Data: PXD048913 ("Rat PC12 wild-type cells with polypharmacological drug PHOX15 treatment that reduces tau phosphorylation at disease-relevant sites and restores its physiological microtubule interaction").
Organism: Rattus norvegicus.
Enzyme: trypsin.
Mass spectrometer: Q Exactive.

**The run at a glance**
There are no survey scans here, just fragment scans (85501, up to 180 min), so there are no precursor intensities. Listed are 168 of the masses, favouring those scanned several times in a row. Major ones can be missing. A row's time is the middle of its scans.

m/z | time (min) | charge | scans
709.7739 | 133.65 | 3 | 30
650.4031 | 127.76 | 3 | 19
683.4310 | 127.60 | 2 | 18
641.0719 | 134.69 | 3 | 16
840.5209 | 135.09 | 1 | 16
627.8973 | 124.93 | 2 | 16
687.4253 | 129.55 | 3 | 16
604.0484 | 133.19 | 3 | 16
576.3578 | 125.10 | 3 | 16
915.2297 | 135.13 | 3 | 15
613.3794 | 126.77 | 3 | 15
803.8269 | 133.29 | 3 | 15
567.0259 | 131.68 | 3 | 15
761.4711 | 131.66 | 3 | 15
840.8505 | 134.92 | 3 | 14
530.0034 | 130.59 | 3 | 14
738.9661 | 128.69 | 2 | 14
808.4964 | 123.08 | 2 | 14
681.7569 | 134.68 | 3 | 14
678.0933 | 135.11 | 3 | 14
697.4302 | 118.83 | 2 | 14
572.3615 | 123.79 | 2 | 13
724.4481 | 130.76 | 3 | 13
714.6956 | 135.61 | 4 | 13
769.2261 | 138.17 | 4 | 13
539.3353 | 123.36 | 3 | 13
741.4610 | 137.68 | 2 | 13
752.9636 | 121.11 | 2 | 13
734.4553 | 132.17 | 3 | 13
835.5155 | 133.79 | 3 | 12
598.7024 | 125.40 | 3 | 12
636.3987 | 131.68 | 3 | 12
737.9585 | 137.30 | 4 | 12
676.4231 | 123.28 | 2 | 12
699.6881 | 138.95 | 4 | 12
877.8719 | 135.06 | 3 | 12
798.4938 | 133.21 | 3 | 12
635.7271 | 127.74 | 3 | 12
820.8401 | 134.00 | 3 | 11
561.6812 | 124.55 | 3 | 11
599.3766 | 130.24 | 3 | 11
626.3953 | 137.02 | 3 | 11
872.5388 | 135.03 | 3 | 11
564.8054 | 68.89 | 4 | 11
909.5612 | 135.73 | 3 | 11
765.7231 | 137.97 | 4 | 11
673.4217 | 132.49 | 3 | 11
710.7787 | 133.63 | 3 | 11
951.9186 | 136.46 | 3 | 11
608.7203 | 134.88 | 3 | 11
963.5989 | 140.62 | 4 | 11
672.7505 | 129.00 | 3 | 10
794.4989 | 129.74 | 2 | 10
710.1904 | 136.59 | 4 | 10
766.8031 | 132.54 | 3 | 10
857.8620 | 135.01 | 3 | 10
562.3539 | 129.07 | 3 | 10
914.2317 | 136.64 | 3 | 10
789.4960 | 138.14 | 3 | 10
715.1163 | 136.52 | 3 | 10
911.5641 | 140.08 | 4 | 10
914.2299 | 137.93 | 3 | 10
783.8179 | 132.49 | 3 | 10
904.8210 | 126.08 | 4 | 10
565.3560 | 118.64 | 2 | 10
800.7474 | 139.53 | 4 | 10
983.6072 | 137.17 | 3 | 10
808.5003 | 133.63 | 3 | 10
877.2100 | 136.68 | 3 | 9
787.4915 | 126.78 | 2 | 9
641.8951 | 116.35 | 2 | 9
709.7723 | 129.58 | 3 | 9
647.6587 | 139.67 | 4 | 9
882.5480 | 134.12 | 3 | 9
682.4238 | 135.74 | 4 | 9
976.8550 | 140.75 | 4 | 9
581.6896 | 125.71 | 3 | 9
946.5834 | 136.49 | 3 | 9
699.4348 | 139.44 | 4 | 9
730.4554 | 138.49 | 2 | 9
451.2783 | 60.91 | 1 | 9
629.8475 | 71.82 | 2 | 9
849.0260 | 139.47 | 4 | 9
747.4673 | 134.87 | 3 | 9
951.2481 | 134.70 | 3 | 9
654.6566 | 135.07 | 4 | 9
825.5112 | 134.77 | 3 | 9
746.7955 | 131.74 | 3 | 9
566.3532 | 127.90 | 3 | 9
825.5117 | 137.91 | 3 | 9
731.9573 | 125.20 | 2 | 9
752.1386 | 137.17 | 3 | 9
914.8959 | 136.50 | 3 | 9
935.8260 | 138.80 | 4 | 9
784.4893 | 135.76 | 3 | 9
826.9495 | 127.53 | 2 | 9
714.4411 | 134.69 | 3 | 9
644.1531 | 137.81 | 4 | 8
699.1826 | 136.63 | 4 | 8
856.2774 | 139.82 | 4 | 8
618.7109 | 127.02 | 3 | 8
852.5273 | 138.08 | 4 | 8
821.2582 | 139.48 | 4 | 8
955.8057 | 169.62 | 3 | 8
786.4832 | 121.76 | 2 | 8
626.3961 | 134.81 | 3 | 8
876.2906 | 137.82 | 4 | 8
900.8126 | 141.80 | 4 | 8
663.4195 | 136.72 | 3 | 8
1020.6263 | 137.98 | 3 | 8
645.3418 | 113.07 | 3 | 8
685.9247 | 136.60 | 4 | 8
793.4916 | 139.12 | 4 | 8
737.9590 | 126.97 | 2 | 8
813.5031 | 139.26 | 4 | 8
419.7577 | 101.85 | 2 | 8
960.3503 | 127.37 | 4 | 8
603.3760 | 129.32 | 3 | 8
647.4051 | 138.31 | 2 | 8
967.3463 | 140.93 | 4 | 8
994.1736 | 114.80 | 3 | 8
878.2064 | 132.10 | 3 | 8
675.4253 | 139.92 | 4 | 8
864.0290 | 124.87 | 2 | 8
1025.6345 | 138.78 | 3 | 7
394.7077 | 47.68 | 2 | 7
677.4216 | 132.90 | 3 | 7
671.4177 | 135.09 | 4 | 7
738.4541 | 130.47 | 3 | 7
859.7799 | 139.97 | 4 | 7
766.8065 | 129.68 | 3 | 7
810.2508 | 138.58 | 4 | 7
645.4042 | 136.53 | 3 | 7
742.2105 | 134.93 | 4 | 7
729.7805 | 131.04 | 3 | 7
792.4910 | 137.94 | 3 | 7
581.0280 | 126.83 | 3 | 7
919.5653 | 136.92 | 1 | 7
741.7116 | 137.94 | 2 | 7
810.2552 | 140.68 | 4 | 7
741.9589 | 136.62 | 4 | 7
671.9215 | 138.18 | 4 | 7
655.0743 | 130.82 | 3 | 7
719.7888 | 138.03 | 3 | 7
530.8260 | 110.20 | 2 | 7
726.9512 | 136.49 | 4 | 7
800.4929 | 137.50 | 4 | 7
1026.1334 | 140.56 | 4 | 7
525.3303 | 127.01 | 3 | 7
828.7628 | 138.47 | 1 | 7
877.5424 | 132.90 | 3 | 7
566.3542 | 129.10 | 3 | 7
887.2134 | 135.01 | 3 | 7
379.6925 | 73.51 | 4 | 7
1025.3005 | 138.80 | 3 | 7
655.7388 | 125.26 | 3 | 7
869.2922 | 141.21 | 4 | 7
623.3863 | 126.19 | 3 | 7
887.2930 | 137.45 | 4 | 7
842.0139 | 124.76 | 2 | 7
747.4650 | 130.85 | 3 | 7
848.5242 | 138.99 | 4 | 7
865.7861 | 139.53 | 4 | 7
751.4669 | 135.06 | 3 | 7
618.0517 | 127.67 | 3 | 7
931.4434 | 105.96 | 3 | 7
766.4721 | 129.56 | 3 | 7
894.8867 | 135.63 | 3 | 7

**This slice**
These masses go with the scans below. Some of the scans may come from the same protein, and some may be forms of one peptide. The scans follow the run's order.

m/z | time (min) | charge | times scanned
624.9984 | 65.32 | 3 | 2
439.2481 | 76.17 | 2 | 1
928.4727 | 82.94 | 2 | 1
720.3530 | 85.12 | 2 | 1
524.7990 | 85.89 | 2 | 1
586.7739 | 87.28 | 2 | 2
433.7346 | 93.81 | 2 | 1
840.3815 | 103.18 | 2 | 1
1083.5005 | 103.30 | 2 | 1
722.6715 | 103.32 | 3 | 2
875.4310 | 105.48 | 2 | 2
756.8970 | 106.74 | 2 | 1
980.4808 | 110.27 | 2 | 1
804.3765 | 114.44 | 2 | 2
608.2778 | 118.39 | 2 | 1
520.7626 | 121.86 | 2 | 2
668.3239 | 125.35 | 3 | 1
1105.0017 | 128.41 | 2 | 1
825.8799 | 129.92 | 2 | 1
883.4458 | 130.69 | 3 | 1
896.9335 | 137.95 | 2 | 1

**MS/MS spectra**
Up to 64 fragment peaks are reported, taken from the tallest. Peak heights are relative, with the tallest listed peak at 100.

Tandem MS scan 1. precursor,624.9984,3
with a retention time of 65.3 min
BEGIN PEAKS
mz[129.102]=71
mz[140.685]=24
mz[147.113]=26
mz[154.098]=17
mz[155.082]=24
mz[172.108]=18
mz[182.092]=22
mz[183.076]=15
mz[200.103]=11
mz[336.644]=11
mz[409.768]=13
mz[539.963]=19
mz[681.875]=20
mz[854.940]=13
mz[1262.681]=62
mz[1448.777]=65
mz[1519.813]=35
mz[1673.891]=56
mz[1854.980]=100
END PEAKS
Matches: {"QAGPASVPLRTEDEFKK": 0.90}
From: Protein disulfide-isomerase A3 (Pdia3, P11598)
Annotated peaks:
| m/z | ion |
|---|---|
| 129.10 | y1-H2O |
| 147.11 | y1 |
| 155.08 | int. GP |
| 172.11 | a2 |
| 182.09 | b2-H2O |
| 183.08 | b2-NH3 |
| 200.10 | b2 |
| 854.94 | b16-H2O++ |
| 1262.68 | y10 |
| 1448.78 | y12 |
| 1519.81 | y13 |
| 1673.89 | y15 |

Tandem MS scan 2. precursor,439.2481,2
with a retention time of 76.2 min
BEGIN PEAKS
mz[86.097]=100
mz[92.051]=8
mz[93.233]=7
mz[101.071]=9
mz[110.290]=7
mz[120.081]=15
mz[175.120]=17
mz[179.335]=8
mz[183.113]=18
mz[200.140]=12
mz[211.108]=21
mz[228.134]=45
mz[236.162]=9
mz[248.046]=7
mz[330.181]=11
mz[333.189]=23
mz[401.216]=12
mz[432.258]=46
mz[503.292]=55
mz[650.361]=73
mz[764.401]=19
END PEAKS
Matches: {"LNFAVASR": 0.99}
From: Protein disulfide-isomerase A3 (Pdia3, P11598)
Annotated peaks:
| m/z | ion |
|---|---|
| 86.10 | immonium L/I |
| 120.08 | immonium F |
| 175.12 | y1 |
| 200.14 | a2 |
| 211.11 | b2-NH3 |
| 228.13 | b2 |
| 333.19 | y3 |
| 432.26 | y4 |
| 503.29 | y5 |
| 650.36 | y6 |
| 764.40 | y7 |

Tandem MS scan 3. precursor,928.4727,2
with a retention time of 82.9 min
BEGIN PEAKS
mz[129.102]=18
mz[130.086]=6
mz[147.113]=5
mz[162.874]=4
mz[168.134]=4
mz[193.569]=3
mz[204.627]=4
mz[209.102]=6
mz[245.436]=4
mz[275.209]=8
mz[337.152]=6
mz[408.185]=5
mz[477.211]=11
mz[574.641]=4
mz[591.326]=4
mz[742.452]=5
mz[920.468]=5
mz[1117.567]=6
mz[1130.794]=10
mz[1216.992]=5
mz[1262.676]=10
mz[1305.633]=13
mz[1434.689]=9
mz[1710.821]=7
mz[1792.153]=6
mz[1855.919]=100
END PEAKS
Matches: {"(pyro)-QAGPASVPLRTEDEFKK": 0.90}
From: Protein disulfide-isomerase A3 (Pdia3, P11598)
Annotated peaks:
| m/z | ion |
|---|---|
| 129.10 | y1-H2O |
| 130.09 | y1-NH3 |
| 147.11 | y1 |
| 275.21 | y2 |
| 337.15 | b4 |
| 408.19 | b5 |
| 477.21 | b6-H2O |
| 1262.68 | y10 |
| 1305.63 | b13 |
| 1434.69 | b14 |

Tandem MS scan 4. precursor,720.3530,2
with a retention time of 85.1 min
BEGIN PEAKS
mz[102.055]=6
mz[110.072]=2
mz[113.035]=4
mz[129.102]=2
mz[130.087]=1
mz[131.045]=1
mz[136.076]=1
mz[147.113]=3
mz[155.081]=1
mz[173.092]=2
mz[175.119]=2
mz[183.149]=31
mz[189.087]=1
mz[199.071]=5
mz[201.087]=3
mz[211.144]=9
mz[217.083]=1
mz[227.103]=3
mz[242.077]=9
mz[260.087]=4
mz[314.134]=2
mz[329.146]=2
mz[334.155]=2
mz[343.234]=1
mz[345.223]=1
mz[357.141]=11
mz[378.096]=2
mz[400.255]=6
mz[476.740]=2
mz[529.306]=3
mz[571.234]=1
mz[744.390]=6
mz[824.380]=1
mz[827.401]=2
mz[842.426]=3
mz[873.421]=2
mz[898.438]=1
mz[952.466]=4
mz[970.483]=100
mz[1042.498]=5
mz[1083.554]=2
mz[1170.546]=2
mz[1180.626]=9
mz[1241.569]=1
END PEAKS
Matches: {"(carb)-SEPIPETNEGPVK": 0.90}
From: Protein disulfide-isomerase A3 (Pdia3, P11598)
Annotated peaks:
| m/z | ion |
|---|---|
| 102.06 | immonium E |
| 129.10 | y1-H2O |
| 130.09 | y1-NH3 |
| 131.05 | b1 |
| 147.11 | y1 |
| 155.08 | int. GP |
| 183.15 | int. PI-CO |
| 211.14 | int. PI |
| 227.10 | int. EP |
| 242.08 | b2-H2O |
| 260.09 | b2 |
| 329.15 | a3 |
| 343.23 | y3 |
| 357.14 | b3 |
| 400.26 | y4 |
| 476.74 | y9-H2O++ |
| 571.23 | int. PETNE |
| 744.39 | y7 |
| 873.42 | y8 |
| 952.47 | y9-H2O |
| 970.48 | y9 |
| 1083.55 | y10 |
| 1180.63 | y11 |

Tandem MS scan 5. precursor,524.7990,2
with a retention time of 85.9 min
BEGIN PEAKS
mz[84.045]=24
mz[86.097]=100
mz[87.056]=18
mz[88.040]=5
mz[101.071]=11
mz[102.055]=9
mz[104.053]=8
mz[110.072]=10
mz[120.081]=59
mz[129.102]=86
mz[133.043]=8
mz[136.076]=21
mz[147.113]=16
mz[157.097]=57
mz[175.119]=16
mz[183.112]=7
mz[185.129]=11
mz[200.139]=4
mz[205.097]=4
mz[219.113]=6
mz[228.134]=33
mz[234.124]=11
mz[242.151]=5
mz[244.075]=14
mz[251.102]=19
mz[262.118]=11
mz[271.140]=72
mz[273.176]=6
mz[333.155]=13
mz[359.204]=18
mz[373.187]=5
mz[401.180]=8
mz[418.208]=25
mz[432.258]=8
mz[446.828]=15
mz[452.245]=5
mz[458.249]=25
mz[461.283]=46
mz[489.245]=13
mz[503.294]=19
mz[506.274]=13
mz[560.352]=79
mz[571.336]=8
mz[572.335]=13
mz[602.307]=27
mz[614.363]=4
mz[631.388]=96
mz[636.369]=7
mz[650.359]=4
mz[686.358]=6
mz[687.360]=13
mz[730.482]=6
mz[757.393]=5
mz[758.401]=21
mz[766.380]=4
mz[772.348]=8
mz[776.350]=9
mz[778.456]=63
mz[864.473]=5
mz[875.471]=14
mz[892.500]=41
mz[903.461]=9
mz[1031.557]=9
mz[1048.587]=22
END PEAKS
Matches: {"(carb)-LNFAVASRK": 0.90}
From: Protein disulfide-isomerase A3 (Pdia3, P11598)
Annotated peaks:
| m/z | ion |
|---|---|
| 86.10 | immonium L/I |
| 87.06 | immonium N |
| 120.08 | immonium F |
| 129.10 | a1 |
| 147.11 | y1 |
| 157.10 | b1 |
| 219.11 | int. FA |
| 234.12 | int. NF-CO |
| 242.15 | int. AVA |
| 262.12 | int. NF |
| 271.14 | b2 |
| 333.16 | int. NFA |
| 401.18 | b3-NH3 |
| 418.21 | b3 |
| 461.28 | y4 |
| 489.25 | b4 |
| 560.35 | y5 |
| 614.36 | y6-NH3 |
| 631.39 | y6 |
| 778.46 | y7 |
| 875.47 | y8-NH3 |
| 892.50 | y8 |
| 1048.59 | precursor |

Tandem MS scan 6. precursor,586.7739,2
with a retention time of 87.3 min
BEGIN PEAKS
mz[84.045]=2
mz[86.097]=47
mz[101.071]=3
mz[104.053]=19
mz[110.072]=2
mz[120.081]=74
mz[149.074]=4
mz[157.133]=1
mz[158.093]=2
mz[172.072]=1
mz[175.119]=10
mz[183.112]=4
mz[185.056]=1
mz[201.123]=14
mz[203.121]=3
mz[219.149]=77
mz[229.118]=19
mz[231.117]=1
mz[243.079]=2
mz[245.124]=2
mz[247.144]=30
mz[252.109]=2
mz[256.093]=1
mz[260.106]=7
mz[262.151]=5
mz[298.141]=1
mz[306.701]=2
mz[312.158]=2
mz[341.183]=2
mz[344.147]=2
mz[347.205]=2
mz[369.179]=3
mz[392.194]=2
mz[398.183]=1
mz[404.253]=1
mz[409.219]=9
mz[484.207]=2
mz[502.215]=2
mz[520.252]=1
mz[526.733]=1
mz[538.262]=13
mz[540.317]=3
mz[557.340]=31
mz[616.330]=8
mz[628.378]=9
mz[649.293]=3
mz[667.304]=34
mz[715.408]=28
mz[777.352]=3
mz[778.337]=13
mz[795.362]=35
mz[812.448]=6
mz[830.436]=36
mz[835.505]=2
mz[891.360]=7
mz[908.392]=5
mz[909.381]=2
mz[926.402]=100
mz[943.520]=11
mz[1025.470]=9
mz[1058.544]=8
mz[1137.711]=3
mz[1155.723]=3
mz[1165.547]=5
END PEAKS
Matches: {"FVMQEEFSR": 0.99}
From: Protein disulfide-isomerase A3 (Pdia3, P11598)
Annotated peaks:
| m/z | ion |
|---|---|
| 84.05 | immonium E-H2O |
| 101.07 | immonium Q |
| 104.05 | immonium M |
| 120.08 | immonium F |
| 158.09 | y1-NH3 |
| 175.12 | y1 |
| 203.12 | int. VM-CO |
| 219.15 | a2 |
| 231.12 | int. VM |
| 245.12 | y2-NH3 |
| 247.14 | b2 |
| 260.11 | int. MQ |
| 262.15 | y2 |
| 392.19 | y3-NH3 |
| 398.18 | y6++ |
| 409.22 | y3 |
| 520.25 | y4-H2O |
| 538.26 | y4 |
| 649.29 | y5-H2O |
| 667.30 | y5 |
| 777.35 | y6-H2O |
| 778.34 | y6-NH3 |
| 795.36 | y6 |
| 908.39 | y7-H2O |
| 909.38 | y7-NH3 |
| 926.40 | y7 |
| 1025.47 | y8 |
Likely interfering peptide: LDIDSAPITAR (2+), giving b2 229.12, y3 347.21, y5 557.34, y6 628.38, y7 715.41, y8 830.44, y9 943.52, y10 1058.54

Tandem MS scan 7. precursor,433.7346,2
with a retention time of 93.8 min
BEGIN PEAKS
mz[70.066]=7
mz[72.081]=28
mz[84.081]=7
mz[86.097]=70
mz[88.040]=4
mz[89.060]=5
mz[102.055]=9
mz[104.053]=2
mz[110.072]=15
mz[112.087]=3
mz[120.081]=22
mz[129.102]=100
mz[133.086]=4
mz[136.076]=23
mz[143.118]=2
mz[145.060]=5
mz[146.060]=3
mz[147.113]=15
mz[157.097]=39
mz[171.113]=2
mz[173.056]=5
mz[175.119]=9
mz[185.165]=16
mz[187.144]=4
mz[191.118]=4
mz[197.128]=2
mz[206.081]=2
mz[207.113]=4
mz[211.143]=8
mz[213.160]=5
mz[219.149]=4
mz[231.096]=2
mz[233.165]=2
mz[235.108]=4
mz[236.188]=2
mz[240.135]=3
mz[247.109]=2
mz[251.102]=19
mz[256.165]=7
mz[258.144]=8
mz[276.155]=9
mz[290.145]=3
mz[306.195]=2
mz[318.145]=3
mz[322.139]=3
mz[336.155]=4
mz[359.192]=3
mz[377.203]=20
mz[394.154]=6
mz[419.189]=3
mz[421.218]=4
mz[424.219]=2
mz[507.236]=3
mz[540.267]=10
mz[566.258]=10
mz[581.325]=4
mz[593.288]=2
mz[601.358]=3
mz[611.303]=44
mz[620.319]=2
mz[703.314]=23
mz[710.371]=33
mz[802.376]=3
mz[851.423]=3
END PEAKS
Matches: {"(carb)-IVAYTEK": 0.90}
From: Protein disulfide-isomerase A3 (Pdia3, P11598)
Annotated peaks:
| m/z | ion |
|---|---|
| 72.08 | immonium V |
| 84.08 | immonium K-NH3 |
| 86.10 | immonium L/I |
| 102.06 | immonium E |
| 129.10 | a1 |
| 136.08 | immonium Y |
| 143.12 | int. VA-CO |
| 147.11 | y1 |
| 157.10 | b1 |
| 171.11 | int. VA |
| 207.11 | int. AY-CO |
| 231.10 | int. TE |
| 235.11 | int. AY |
| 256.17 | b2 |
| 258.14 | y2-H2O |
| 276.16 | y2 |
| 318.15 | int. AYT-H2O |
| 336.16 | int. AYT |
| 359.19 | y3-H2O |
| 377.20 | y3 |
| 540.27 | y4 |
| 593.29 | y5-H2O |
| 611.30 | y5 |
| 710.37 | y6 |

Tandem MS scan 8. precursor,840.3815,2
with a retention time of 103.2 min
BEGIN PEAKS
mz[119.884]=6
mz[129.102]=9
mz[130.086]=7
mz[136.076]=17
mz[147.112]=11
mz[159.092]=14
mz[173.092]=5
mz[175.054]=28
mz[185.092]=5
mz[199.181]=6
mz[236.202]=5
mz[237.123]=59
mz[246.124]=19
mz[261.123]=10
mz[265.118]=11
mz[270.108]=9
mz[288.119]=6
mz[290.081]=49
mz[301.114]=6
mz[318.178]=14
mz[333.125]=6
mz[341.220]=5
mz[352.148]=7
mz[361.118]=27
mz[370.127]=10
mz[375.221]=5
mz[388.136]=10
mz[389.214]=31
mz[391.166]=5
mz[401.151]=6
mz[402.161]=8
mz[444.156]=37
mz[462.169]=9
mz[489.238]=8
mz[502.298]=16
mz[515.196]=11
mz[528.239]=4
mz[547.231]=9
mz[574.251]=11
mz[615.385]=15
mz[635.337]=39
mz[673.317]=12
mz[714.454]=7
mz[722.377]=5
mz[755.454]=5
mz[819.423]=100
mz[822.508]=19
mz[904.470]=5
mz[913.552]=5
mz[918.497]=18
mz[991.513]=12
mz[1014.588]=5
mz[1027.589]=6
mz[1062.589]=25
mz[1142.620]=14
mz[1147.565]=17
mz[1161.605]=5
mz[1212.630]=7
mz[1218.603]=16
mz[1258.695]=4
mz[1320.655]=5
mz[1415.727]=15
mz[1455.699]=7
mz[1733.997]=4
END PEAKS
Matches: {"(carb)-MDATANDVPSPYEVK": 0.90}
From: Protein disulfide-isomerase A3 (Pdia3, P11598)
Annotated peaks:
| m/z | ion |
|---|---|
| 129.10 | y1-H2O |
| 130.09 | y1-NH3 |
| 136.08 | immonium Y |
| 147.11 | y1 |
| 173.09 | int. AT |
| 175.05 | b1 |
| 185.09 | int. PS |
| 261.12 | int. PY |
| 270.11 | int. DAT-H2O |
| 288.12 | int. DAT |
| 290.08 | b2 |
| 301.11 | int. AND |
| 333.13 | a3 |
| 361.12 | b3 |
| 375.22 | y3 |
| 402.16 | int. TAND |
| 444.16 | b4-H2O |
| 462.17 | b4 |
| 489.24 | int. PYEV |
| 515.20 | b5-H2O |
| 574.25 | int. PSPYE |
| 635.34 | y5 |
| 673.32 | int. PSPYEV |
| 722.38 | y6 |
| 819.42 | y7 |
| 918.50 | y8 |
| 1147.57 | y10 |
| 1218.60 | y11 |

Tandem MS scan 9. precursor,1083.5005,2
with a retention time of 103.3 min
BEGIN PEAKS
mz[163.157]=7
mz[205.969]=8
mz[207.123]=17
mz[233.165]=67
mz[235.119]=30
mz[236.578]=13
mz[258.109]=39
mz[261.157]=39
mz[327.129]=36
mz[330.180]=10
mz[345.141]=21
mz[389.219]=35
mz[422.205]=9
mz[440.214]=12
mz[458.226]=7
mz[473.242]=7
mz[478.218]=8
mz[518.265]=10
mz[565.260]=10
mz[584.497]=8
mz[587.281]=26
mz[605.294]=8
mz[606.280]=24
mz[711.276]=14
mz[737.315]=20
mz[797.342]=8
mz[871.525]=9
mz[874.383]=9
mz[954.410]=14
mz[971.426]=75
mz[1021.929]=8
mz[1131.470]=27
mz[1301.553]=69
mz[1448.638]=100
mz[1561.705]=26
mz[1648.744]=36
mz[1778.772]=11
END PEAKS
Matches: {"FIQESIFGLC(cam)PHMTEDNK": 0.99}
From: Protein disulfide-isomerase A3 (Pdia3, P11598)
Annotated peaks:
| m/z | ion |
|---|---|
| 207.12 | int. PH-CO |
| 233.17 | a2 |
| 235.12 | int. PH |
| 258.11 | int. QE |
| 261.16 | b2 |
| 327.13 | int. QES-H2O |
| 345.14 | int. QES |
| 389.22 | b3 |
| 458.23 | int. IQES |
| 518.27 | b4 |
| 587.28 | b5-H2O |
| 605.29 | b5 |
| 606.28 | y5 |
| 711.28 | int. PHMTED |
| 737.32 | y6 |
| 874.38 | y7 |
| 954.41 | y8-NH3 |
| 971.43 | y8 |
| 1131.47 | y9 |
| 1301.55 | y11 |
| 1448.64 | y12 |
| 1561.71 | y13 |
| 1648.74 | y14 |

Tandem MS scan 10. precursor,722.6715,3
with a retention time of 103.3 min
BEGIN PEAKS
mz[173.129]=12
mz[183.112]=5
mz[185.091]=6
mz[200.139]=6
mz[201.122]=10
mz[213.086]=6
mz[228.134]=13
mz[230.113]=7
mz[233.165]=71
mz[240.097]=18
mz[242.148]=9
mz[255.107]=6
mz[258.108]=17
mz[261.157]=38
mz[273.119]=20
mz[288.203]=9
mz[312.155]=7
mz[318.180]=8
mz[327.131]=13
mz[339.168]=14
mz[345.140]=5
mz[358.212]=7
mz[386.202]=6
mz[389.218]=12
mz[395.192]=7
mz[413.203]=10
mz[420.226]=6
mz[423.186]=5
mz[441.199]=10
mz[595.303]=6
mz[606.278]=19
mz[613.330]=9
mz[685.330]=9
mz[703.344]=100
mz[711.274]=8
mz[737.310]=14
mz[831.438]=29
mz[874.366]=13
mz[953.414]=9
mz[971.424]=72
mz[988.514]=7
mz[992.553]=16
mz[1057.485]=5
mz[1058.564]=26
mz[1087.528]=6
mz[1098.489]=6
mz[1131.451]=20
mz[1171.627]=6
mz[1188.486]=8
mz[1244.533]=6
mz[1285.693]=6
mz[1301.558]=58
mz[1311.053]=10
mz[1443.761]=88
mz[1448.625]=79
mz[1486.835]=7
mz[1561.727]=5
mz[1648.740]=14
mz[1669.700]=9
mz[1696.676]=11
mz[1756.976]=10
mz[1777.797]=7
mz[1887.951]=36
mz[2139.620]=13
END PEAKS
The same neutral mass as scan 9, in a different charge state and at about the same time. Shared peaks include that scan's y6, y7, y8, y9, y11, y12, y13 and y14.
Matches: {"FIQESIFGLC(cam)PHMTEDNK": 0.99}
From: Protein disulfide-isomerase A3 (Pdia3, P11598)
Annotated peaks:
| m/z | ion |
|---|---|
| 233.17 | a2 |
| 261.16 | b2 |
| 318.18 | int. IFG |
| 327.13 | int. QES-H2O |
| 345.14 | int. QES |
| 389.22 | b3 |
| 606.28 | y5 |
| 711.27 | int. PHMTED |
| 737.31 | y6 |
| 874.37 | y7 |
| 953.41 | b16++ |
| 971.42 | y8 |
| 1131.45 | y9 |
| 1244.53 | y10 |
| 1301.56 | y11 |
| 1448.63 | y12 |
| 1561.73 | y13 |
| 1648.74 | y14 |
| 1777.80 | y15 |

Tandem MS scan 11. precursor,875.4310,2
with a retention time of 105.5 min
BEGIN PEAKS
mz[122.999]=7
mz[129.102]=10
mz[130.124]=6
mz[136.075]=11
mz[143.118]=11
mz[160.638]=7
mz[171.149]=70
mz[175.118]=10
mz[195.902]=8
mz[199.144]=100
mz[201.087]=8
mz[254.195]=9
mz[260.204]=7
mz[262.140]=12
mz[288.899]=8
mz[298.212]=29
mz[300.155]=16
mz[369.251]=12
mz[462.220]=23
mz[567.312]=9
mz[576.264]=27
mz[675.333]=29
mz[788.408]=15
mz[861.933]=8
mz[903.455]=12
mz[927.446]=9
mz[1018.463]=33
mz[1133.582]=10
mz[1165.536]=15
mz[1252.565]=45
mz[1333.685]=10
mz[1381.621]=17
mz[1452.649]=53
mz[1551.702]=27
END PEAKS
Matches: {"VVVAESFDDIVNAEDK": 0.99}
From: Protein disulfide-isomerase A3 (Pdia3, P11598)
Annotated peaks:
| m/z | ion |
|---|---|
| 129.10 | y1-H2O |
| 171.15 | a2 |
| 199.14 | b2 |
| 201.09 | int. AE |
| 262.14 | y2 |
| 298.21 | b3 |
| 300.16 | int. VAE |
| 369.25 | b4 |
| 462.22 | y4 |
| 567.31 | b6-H2O |
| 576.26 | y5 |
| 675.33 | y6 |
| 788.41 | y7 |
| 903.46 | y8 |
| 1018.46 | y9 |
| 1165.54 | y10 |
| 1252.57 | y11 |
| 1381.62 | y12 |
| 1452.65 | y13 |
| 1551.70 | y14 |

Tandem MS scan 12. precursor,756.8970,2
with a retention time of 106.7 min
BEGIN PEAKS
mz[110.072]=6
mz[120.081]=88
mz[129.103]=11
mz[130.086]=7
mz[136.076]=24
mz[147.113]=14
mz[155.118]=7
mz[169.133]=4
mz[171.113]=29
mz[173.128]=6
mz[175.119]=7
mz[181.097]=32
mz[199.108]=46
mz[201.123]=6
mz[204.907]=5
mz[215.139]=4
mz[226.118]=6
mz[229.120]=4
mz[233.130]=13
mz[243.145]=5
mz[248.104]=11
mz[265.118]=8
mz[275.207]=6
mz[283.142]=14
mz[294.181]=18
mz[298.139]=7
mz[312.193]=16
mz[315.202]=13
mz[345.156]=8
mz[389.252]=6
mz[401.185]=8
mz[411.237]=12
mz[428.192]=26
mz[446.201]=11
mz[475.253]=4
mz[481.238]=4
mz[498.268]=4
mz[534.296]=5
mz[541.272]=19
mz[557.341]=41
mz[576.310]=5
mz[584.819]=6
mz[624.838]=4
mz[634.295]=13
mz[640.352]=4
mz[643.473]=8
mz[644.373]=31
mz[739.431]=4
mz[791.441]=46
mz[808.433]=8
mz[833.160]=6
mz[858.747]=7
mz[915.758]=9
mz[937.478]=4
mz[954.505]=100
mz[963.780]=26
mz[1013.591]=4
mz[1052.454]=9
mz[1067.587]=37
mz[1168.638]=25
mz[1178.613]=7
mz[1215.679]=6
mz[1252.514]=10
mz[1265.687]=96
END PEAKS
Matches: {"(carb)-GFPTIYFSPANKK": 0.85}
From: Protein disulfide-isomerase A3 (Pdia3, P11598)
Annotated peaks:
| m/z | ion |
|---|---|
| 120.08 | immonium F |
| 129.10 | y1-H2O |
| 130.09 | y1-NH3 |
| 136.08 | immonium Y |
| 147.11 | y1 |
| 171.11 | int. PT-CO |
| 181.10 | int. PT-H2O |
| 199.11 | int. PT |
| 215.14 | int. TI |
| 243.15 | int. NK |
| 248.10 | b2 |
| 275.21 | y2 |
| 283.14 | int. PAN |
| 294.18 | int. PTI-H2O |
| 312.19 | int. PTI |
| 345.16 | b3 |
| 389.25 | y3 |
| 411.24 | int. PANK |
| 428.19 | b4-H2O |
| 446.20 | b4 |
| 475.25 | int. PTIY |
| 534.30 | y9++ |
| 541.27 | b5-H2O |
| 557.34 | y5 |
| 576.31 | y10-NH3++ |
| 584.82 | y10++ |
| 624.84 | y11-NH3++ |
| 644.37 | y6 |
| 791.44 | y7 |
| 937.48 | y8-NH3 |
| 954.51 | y8 |
| 1067.59 | y9 |
| 1168.64 | y10 |
| 1265.69 | y11 |

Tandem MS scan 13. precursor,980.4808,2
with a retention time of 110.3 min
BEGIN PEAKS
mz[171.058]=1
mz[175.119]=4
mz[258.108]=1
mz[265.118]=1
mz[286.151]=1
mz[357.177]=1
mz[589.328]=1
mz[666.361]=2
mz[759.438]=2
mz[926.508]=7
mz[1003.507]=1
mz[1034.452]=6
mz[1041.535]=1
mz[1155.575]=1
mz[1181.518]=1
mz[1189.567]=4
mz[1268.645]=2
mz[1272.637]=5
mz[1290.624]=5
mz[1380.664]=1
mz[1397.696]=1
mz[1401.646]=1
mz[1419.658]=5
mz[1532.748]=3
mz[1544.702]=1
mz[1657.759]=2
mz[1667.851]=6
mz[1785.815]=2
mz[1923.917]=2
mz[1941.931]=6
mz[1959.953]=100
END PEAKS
Matches: {"YEGGRELNDFISYLQR": 0.99}
From: Protein disulfide-isomerase A3 (Pdia3, P11598)
Annotated peaks:
| m/z | ion |
|---|---|
| 175.12 | y1 |
| 265.12 | a2 |
| 286.15 | y2-NH3 |
| 357.18 | int. ELN |
| 666.36 | y5 |
| 926.51 | y7 |
| 1034.45 | b9 |
| 1041.54 | y8 |
| 1155.58 | y9 |
| 1181.52 | b10 |
| 1268.65 | y10 |
| 1380.66 | y11-NH3 |
| 1397.70 | y11 |
| 1544.70 | b13 |
| 1667.85 | y14 |
| 1959.95 | precursor |

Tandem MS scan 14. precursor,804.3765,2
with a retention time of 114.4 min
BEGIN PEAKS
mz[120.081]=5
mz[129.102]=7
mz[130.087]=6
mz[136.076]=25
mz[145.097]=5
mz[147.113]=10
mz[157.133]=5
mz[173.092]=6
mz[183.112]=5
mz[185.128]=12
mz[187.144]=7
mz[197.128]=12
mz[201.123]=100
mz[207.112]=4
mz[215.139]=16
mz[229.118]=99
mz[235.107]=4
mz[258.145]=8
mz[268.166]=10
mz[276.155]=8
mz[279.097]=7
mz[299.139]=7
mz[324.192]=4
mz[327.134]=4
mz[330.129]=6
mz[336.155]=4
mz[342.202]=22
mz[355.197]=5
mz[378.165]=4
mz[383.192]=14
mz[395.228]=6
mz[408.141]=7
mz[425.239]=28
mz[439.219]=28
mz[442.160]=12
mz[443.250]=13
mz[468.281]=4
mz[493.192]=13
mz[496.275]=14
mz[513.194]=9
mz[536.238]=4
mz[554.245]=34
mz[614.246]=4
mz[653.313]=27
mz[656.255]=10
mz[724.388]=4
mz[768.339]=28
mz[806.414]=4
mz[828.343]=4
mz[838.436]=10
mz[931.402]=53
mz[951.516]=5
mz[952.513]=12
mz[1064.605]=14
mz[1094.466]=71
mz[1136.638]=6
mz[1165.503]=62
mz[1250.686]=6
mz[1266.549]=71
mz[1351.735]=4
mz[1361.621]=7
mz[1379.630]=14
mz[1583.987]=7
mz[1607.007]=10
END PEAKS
Matches: {"DLLTAYYDVDYEK": 0.99}
From: Protein disulfide-isomerase A3 (Pdia3, P11598)
Annotated peaks:
| m/z | ion |
|---|---|
| 129.10 | y1-H2O |
| 130.09 | y1-NH3 |
| 136.08 | immonium Y |
| 145.10 | int. TA-CO |
| 147.11 | y1 |
| 173.09 | int. TA |
| 187.14 | int. LT-CO |
| 197.13 | int. LT-H2O |
| 201.12 | a2 |
| 207.11 | int. AY-CO |
| 215.14 | int. LT |
| 229.12 | b2 |
| 235.11 | int. AY |
| 258.15 | y2-H2O |
| 276.16 | y2 |
| 279.10 | int. YD |
| 299.14 | int. YY-CO |
| 324.19 | b3-H2O |
| 327.13 | int. YY |
| 330.13 | int. DVD |
| 336.16 | int. TAY |
| 342.20 | b3 |
| 378.17 | int. YDV |
| 408.14 | int. DYE |
| 425.24 | b4-H2O |
| 439.22 | y3 |
| 442.16 | int. YYD |
| 443.25 | b4 |
| 493.19 | int. YDVD |
| 496.28 | b5-H2O |
| 513.19 | int. AYYD |
| 536.24 | y4-H2O |
| 554.25 | y4 |
| 653.31 | y5 |
| 768.34 | y6 |
| 931.40 | y7 |
| 1094.47 | y8 |
| 1165.50 | y9 |
| 1266.55 | y10 |
| 1361.62 | y11-H2O |
| 1379.63 | y11 |

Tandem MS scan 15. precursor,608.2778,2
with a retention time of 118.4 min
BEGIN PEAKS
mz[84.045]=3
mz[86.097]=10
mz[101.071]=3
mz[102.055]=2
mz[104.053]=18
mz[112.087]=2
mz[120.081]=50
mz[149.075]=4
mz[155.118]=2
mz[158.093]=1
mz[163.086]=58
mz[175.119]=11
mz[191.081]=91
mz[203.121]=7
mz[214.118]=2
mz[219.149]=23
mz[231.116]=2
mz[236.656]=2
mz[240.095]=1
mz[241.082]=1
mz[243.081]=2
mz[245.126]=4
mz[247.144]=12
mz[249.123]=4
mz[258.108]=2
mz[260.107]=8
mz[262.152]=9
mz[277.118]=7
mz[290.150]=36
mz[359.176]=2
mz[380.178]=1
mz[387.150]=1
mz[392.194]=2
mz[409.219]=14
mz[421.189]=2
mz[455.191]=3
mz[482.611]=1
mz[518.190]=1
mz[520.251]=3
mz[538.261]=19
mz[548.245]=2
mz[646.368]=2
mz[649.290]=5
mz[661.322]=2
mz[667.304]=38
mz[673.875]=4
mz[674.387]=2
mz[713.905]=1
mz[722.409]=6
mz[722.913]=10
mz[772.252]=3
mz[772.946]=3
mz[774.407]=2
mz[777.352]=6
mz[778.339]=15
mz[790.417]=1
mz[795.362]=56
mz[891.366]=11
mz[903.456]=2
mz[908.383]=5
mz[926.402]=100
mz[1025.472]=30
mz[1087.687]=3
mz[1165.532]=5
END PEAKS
Relative to scan 6, this peptide measures about 43.01 Da heavier. The peaks in common include scan 6's y1, y2, y3, y4, y5, y6, y7 and y8. Moved by the same mass: scan 6's b2 to 290.15.
Matches: {"(carb)-FVMQEEFSR": 0.90}
From: Protein disulfide-isomerase A3 (Pdia3, P11598)
Annotated peaks:
| m/z | ion |
|---|---|
| 84.05 | immonium E-H2O |
| 101.07 | immonium Q |
| 102.06 | immonium E |
| 104.05 | immonium M |
| 112.09 | immonium R-NH3 |
| 120.08 | immonium F |
| 158.09 | y1-NH3 |
| 163.09 | a1 |
| 175.12 | y1 |
| 191.08 | b1 |
| 203.12 | int. VM-CO |
| 231.12 | int. VM |
| 245.13 | y2-NH3 |
| 249.12 | int. EF-CO |
| 258.11 | int. QE |
| 260.11 | int. MQ |
| 262.15 | y2 |
| 277.12 | int. EF |
| 290.15 | b2 |
| 359.18 | int. VMQ |
| 387.15 | int. QEE |
| 392.19 | y3-NH3 |
| 409.22 | y3 |
| 421.19 | b3 |
| 455.19 | y7-NH3++ |
| 518.19 | int. MQEE |
| 520.25 | y4-H2O |
| 538.26 | y4 |
| 649.29 | y5-H2O |
| 667.30 | y5 |
| 777.35 | y6-H2O |
| 778.34 | y6-NH3 |
| 795.36 | y6 |
| 926.40 | y7 |
| 1025.47 | y8 |

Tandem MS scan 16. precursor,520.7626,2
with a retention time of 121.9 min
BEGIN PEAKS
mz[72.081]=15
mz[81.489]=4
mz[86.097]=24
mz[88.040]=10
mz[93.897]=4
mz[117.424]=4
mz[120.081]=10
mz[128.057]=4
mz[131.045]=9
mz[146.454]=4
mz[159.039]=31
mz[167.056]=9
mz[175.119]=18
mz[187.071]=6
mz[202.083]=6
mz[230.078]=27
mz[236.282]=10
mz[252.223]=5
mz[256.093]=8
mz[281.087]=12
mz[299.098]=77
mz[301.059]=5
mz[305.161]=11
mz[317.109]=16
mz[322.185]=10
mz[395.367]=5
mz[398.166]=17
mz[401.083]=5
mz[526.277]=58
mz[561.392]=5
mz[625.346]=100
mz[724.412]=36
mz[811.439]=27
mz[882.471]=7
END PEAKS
Matches: {"(carb)-DASVVGFFR": 0.90}
From: Protein disulfide-isomerase A3 (Pdia3, P11598)
Annotated peaks:
| m/z | ion |
|---|---|
| 72.08 | immonium V |
| 88.04 | immonium D |
| 120.08 | immonium F |
| 131.05 | a1 |
| 159.04 | b1 |
| 175.12 | y1 |
| 202.08 | a2 |
| 230.08 | b2 |
| 299.10 | b3-H2O |
| 305.16 | y2-NH3 |
| 317.11 | b3 |
| 322.19 | y2 |
| 398.17 | b4-H2O |
| 526.28 | y4 |
| 625.35 | y5 |
| 724.41 | y6 |
| 811.44 | y7 |
| 882.47 | y8 |

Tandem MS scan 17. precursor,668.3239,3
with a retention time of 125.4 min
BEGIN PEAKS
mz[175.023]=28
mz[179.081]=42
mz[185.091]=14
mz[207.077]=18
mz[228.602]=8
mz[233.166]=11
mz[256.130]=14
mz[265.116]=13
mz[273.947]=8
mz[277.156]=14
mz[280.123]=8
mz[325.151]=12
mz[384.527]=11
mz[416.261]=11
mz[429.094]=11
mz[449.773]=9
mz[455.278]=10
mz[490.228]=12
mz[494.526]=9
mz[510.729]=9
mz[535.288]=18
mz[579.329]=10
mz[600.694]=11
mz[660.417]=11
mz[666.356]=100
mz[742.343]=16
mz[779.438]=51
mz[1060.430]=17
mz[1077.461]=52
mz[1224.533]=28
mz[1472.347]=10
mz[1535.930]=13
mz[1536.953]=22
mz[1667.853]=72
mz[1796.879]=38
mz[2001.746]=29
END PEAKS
Matches: {"(carb)-YEGGRELNDFISYLQR": 0.35}
From: Protein disulfide-isomerase A3 (Pdia3, P11598), if the peptide is right
Annotated peaks:
| m/z | ion |
|---|---|
| 179.08 | a1 |
| 207.08 | b1 |
| 277.16 | int. YL |
| 416.26 | y3 |
| 490.23 | int. LNDF |
| 579.33 | y4 |
| 666.36 | y5 |
| 779.44 | y6 |
| 1060.43 | b9-NH3 |
| 1077.46 | b9 |
| 1224.53 | b10 |
| 1667.85 | y14 |
| 1796.88 | y15 |

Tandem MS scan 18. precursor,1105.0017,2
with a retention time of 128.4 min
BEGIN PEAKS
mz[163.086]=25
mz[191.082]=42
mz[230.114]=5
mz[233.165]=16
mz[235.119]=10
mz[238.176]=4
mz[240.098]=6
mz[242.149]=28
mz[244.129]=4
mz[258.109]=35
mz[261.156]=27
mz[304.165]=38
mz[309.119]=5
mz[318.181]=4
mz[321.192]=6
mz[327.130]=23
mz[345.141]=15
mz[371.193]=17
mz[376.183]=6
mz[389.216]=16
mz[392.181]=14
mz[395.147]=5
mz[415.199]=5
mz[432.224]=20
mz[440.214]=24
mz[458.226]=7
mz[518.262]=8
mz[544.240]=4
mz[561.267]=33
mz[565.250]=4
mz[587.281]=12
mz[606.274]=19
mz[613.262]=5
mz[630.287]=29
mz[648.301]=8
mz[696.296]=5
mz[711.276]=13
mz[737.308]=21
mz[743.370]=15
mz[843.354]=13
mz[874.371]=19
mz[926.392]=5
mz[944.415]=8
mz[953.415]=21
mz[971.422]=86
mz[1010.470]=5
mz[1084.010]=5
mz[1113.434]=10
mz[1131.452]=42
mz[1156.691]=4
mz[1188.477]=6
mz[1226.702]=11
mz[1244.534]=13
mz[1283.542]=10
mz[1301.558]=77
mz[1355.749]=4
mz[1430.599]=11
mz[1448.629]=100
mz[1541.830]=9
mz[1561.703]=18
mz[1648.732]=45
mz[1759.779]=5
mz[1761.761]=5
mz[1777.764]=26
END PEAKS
Compared with scan 10, this peptide measures about 43.00 Da heavier. The peaks in common include that scan's y8, y9, y10, y11, y12, y13, y14 and y15. Shifted by that mass: scan 10's b3 to 432.22.
Matches: {"(carb)-FIQESIFGLC(cam)PHMTEDNK": 0.85}
From: Protein disulfide-isomerase A3 (Pdia3, P11598)
Annotated peaks:
| m/z | ion |
|---|---|
| 163.09 | a1 |
| 191.08 | b1 |
| 230.11 | int. QE-CO |
| 235.12 | int. PH |
| 240.10 | int. QE-H2O |
| 242.15 | int. IQ |
| 244.13 | y2-NH3 |
| 258.11 | int. QE |
| 261.16 | y2 |
| 304.17 | b2 |
| 318.18 | int. IFG |
| 327.13 | int. QES-H2O |
| 345.14 | int. QES |
| 371.19 | int. IQE |
| 376.18 | y3 |
| 395.15 | int. C(cam)PH |
| 415.20 | b3-NH3 |
| 432.22 | b3 |
| 458.23 | int. IQES |
| 544.24 | b4-NH3 |
| 561.27 | b4 |
| 606.27 | y5 |
| 630.29 | b5-H2O |
| 648.30 | b5 |
| 711.28 | int. PHMTED |
| 737.31 | y6 |
| 743.37 | b6-H2O |
| 874.37 | y7 |
| 944.42 | y16-H2O++ |
| 953.42 | y16++ |
| 971.42 | y8 |
| 1113.43 | y9-H2O |
| 1131.45 | y9 |
| 1244.53 | y10 |
| 1283.54 | y11-H2O |
| 1301.56 | y11 |
| 1430.60 | y12-H2O |
| 1448.63 | y12 |
| 1561.70 | y13 |
| 1648.73 | y14 |
| 1759.78 | y15-H2O |
| 1777.76 | y15 |

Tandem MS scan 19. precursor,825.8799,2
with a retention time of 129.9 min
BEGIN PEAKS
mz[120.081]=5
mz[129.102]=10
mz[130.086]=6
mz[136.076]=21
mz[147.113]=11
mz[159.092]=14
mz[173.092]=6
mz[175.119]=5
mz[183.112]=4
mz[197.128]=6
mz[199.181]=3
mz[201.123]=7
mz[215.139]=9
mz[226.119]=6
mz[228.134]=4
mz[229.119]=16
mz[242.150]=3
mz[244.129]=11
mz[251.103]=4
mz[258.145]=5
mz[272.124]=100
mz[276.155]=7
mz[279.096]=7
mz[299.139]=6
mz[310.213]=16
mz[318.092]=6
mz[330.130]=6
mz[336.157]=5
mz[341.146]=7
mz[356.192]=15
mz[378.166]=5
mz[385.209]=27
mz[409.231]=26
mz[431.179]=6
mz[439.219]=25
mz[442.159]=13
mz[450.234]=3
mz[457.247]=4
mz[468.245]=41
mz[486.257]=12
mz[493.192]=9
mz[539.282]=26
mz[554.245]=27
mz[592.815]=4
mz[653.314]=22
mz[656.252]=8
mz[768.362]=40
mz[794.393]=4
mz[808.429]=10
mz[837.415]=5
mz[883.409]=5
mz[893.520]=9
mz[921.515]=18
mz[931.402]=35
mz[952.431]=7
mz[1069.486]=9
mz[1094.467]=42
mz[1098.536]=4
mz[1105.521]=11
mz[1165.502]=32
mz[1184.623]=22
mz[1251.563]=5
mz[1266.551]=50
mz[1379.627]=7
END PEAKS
Relative to scan 14, the neutral mass is about 43.01 Da heavier. Shared peaks include that scan's y3, y4, y5, y7, y8, y9, y10 and y11. Shifted by that mass: that scan's b2 to 272.12, b3 to 385.21, b4 to 486.26.
Matches: {"(carb)-DLLTAYYDVDYEK": 0.85}
From: Protein disulfide-isomerase A3 (Pdia3, P11598)
Annotated peaks:
| m/z | ion |
|---|---|
| 129.10 | y1-H2O |
| 130.09 | y1-NH3 |
| 136.08 | immonium Y |
| 147.11 | y1 |
| 173.09 | int. TA |
| 197.13 | int. LT-H2O |
| 215.14 | int. LT |
| 244.13 | a2 |
| 251.10 | int. YD-CO |
| 258.15 | y2-H2O |
| 272.12 | b2 |
| 276.16 | y2 |
| 279.10 | int. YD |
| 330.13 | int. DVD |
| 336.16 | int. TAY |
| 378.17 | int. YDV |
| 385.21 | b3 |
| 439.22 | y3 |
| 442.16 | int. YYD |
| 468.25 | b4-H2O |
| 486.26 | b4 |
| 493.19 | int. YDVD |
| 539.28 | b5-H2O |
| 554.25 | y4 |
| 653.31 | y5 |
| 931.40 | y7 |
| 1094.47 | y8 |
| 1165.50 | y9 |
| 1266.55 | y10 |
| 1379.63 | y11 |

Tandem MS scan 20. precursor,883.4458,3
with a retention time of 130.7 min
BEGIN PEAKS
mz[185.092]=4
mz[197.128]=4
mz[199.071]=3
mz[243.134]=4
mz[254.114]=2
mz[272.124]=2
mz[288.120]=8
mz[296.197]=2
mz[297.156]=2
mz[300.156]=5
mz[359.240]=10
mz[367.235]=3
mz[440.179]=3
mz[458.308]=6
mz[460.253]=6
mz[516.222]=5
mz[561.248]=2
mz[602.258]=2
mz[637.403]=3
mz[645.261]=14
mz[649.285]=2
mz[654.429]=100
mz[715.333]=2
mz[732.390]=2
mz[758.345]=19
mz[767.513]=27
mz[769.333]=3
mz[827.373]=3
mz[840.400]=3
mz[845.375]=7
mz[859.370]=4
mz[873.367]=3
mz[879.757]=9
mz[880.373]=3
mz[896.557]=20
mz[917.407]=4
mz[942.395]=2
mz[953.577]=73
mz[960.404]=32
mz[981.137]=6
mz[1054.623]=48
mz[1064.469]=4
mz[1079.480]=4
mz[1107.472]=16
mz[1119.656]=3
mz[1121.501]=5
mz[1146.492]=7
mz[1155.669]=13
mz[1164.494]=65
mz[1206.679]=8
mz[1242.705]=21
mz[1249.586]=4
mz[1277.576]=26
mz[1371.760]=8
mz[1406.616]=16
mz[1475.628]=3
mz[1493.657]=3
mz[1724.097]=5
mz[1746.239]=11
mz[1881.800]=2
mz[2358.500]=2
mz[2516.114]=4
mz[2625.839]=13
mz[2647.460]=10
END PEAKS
Matches: {"(carb)-TFSHELSDFGLESTTGEIPVVAIR": 0.80}
From: Protein disulfide-isomerase A3 (Pdia3, P11598), if the peptide is right
Annotated peaks:
| m/z | ion |
|---|---|
| 197.13 | int. PV |
| 243.13 | int. EL |
| 288.12 | int. TGE |
| 296.20 | int. PVV |
| 300.16 | int. GLE |
| 359.24 | y3 |
| 367.24 | int. PVVA |
| 458.31 | y4 |
| 516.22 | b4 |
| 637.40 | y6-NH3 |
| 645.26 | b5 |
| 654.43 | y6 |
| 758.35 | b6 |
| 767.51 | y7 |
| 827.37 | b7-H2O |
| 845.38 | b7 |
| 896.56 | y8 |
| 942.40 | b8-H2O |
| 953.58 | y9 |
| 960.40 | b8 |
| 1054.62 | y10 |
| 1079.48 | a9 |
| 1107.47 | b9 |
| 1146.49 | b10-H2O |
| 1155.67 | y11 |
| 1164.49 | b10 |
| 1242.71 | y12 |
| 1249.59 | a11 |
| 1277.58 | b11 |
| 1406.62 | b12 |
| 1493.66 | b13 |
| 1881.80 | b17 |

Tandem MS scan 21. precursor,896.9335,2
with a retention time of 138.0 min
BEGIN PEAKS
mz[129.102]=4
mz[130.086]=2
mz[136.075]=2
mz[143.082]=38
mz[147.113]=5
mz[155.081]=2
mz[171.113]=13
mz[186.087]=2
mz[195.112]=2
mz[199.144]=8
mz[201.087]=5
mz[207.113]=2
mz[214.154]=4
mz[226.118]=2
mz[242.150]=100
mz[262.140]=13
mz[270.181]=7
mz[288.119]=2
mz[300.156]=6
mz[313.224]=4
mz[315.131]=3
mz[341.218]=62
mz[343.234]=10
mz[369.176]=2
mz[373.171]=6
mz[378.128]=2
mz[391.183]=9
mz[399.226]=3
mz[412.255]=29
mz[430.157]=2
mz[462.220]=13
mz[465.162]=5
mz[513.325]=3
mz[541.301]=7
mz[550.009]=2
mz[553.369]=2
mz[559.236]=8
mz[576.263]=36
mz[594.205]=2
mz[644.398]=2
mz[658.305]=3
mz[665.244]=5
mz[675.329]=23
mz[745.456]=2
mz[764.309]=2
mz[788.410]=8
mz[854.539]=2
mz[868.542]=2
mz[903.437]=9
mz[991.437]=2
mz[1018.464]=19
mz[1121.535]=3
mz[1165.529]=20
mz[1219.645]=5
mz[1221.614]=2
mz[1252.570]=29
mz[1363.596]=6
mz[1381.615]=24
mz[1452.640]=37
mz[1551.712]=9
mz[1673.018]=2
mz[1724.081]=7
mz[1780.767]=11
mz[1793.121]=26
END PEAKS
Compared with scan 11, the neutral mass is about 43.00 Da heavier. Shared peaks include scan 11's y7, y8, y9, y10, y11, y12, y13 and y14. Moved by the same mass: that scan's b2 to 242.15, b3 to 341.22, b4 to 412.26.
Matches: {"(carb)-VVVAESFDDIVNAEDK": 0.90}
From: Protein disulfide-isomerase A3 (Pdia3, P11598)
Annotated peaks:
| m/z | ion |
|---|---|
| 129.10 | y1-H2O |
| 130.09 | y1-NH3 |
| 143.08 | b1 |
| 147.11 | y1 |
| 171.11 | int. VA |
| 186.09 | int. NA |
| 199.14 | int. VV |
| 201.09 | int. AE |
| 214.15 | a2 |
| 242.15 | b2 |
| 262.14 | y2 |
| 270.18 | int. VVA |
| 288.12 | int. AES |
| 300.16 | int. VAE |
| 313.22 | a3 |
| 315.13 | int. NAE |
| 341.22 | b3 |
| 373.17 | y3-H2O |
| 378.13 | int. FDD |
| 391.18 | y3 |
| 399.23 | int. VVAE |
| 412.26 | b4 |
| 430.16 | int. NAED |
| 462.22 | y4 |
| 465.16 | int. SFDD |
| 541.30 | b5 |
| 559.24 | y5-NH3 |
| 576.26 | y5 |
| 658.31 | y6-NH3 |
| 675.33 | y6 |
| 788.41 | y7 |
| 903.44 | y8 |
| 1018.46 | y9 |
| 1165.53 | y10 |
| 1252.57 | y11 |
| 1363.60 | y12-H2O |
| 1381.62 | y12 |
| 1452.64 | y13 |
| 1551.71 | y14 |

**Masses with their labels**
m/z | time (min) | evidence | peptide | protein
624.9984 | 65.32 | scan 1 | QAGPASVPLRTEDEFKK | Pdia3
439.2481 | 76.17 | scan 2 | LNFAVASR | Pdia3
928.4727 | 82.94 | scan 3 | (pyro)-QAGPASVPLRTEDEFKK | Pdia3
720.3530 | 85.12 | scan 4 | (carb)-SEPIPETNEGPVK | Pdia3
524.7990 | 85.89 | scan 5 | (carb)-LNFAVASRK | Pdia3
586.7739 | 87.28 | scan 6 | FVMQEEFSR | Pdia3
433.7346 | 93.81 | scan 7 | (carb)-IVAYTEK | Pdia3
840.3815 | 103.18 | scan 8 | (carb)-MDATANDVPSPYEVK | Pdia3
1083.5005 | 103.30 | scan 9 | FIQESIFGLC(cam)PHMTEDNK | Pdia3
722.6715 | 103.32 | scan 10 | FIQESIFGLC(cam)PHMTEDNK | Pdia3
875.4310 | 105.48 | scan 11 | VVVAESFDDIVNAEDK | Pdia3
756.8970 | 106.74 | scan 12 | (carb)-GFPTIYFSPANKK | Pdia3
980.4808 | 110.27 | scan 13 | YEGGRELNDFISYLQR | Pdia3
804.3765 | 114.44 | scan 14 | DLLTAYYDVDYEK | Pdia3
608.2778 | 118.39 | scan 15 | (carb)-FVMQEEFSR | Pdia3
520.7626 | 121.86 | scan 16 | (carb)-DASVVGFFR | Pdia3
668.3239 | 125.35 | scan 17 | (carb)-YEGGRELNDFISYLQR (only a guess) | Pdia3, if the peptide is right
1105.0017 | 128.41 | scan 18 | (carb)-FIQESIFGLC(cam)PHMTEDNK | Pdia3
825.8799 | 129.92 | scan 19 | (carb)-DLLTAYYDVDYEK | Pdia3
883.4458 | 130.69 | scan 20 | (carb)-TFSHELSDFGLESTTGEIPVVAIR (uncertain) | Pdia3, if the peptide is right
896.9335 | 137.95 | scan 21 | (carb)-VVVAESFDDIVNAEDK | Pdia3

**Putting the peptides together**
- Scans 1, 2, 3, 4, 5, 6, 7, 8, 9, 10, 11, 12, 13, 14, 15, 16, 18, 19 and 21: 13 peptides of Protein disulfide-isomerase A3 (Pdia3, P11598). These scans cover residues 131-147, 153-161, 219-225, 235-252, 259-271, 297-305, 336-344, 367-395, 434-461 and 467-482 of its 505 residues. Scans 17 and 20 may belong here too.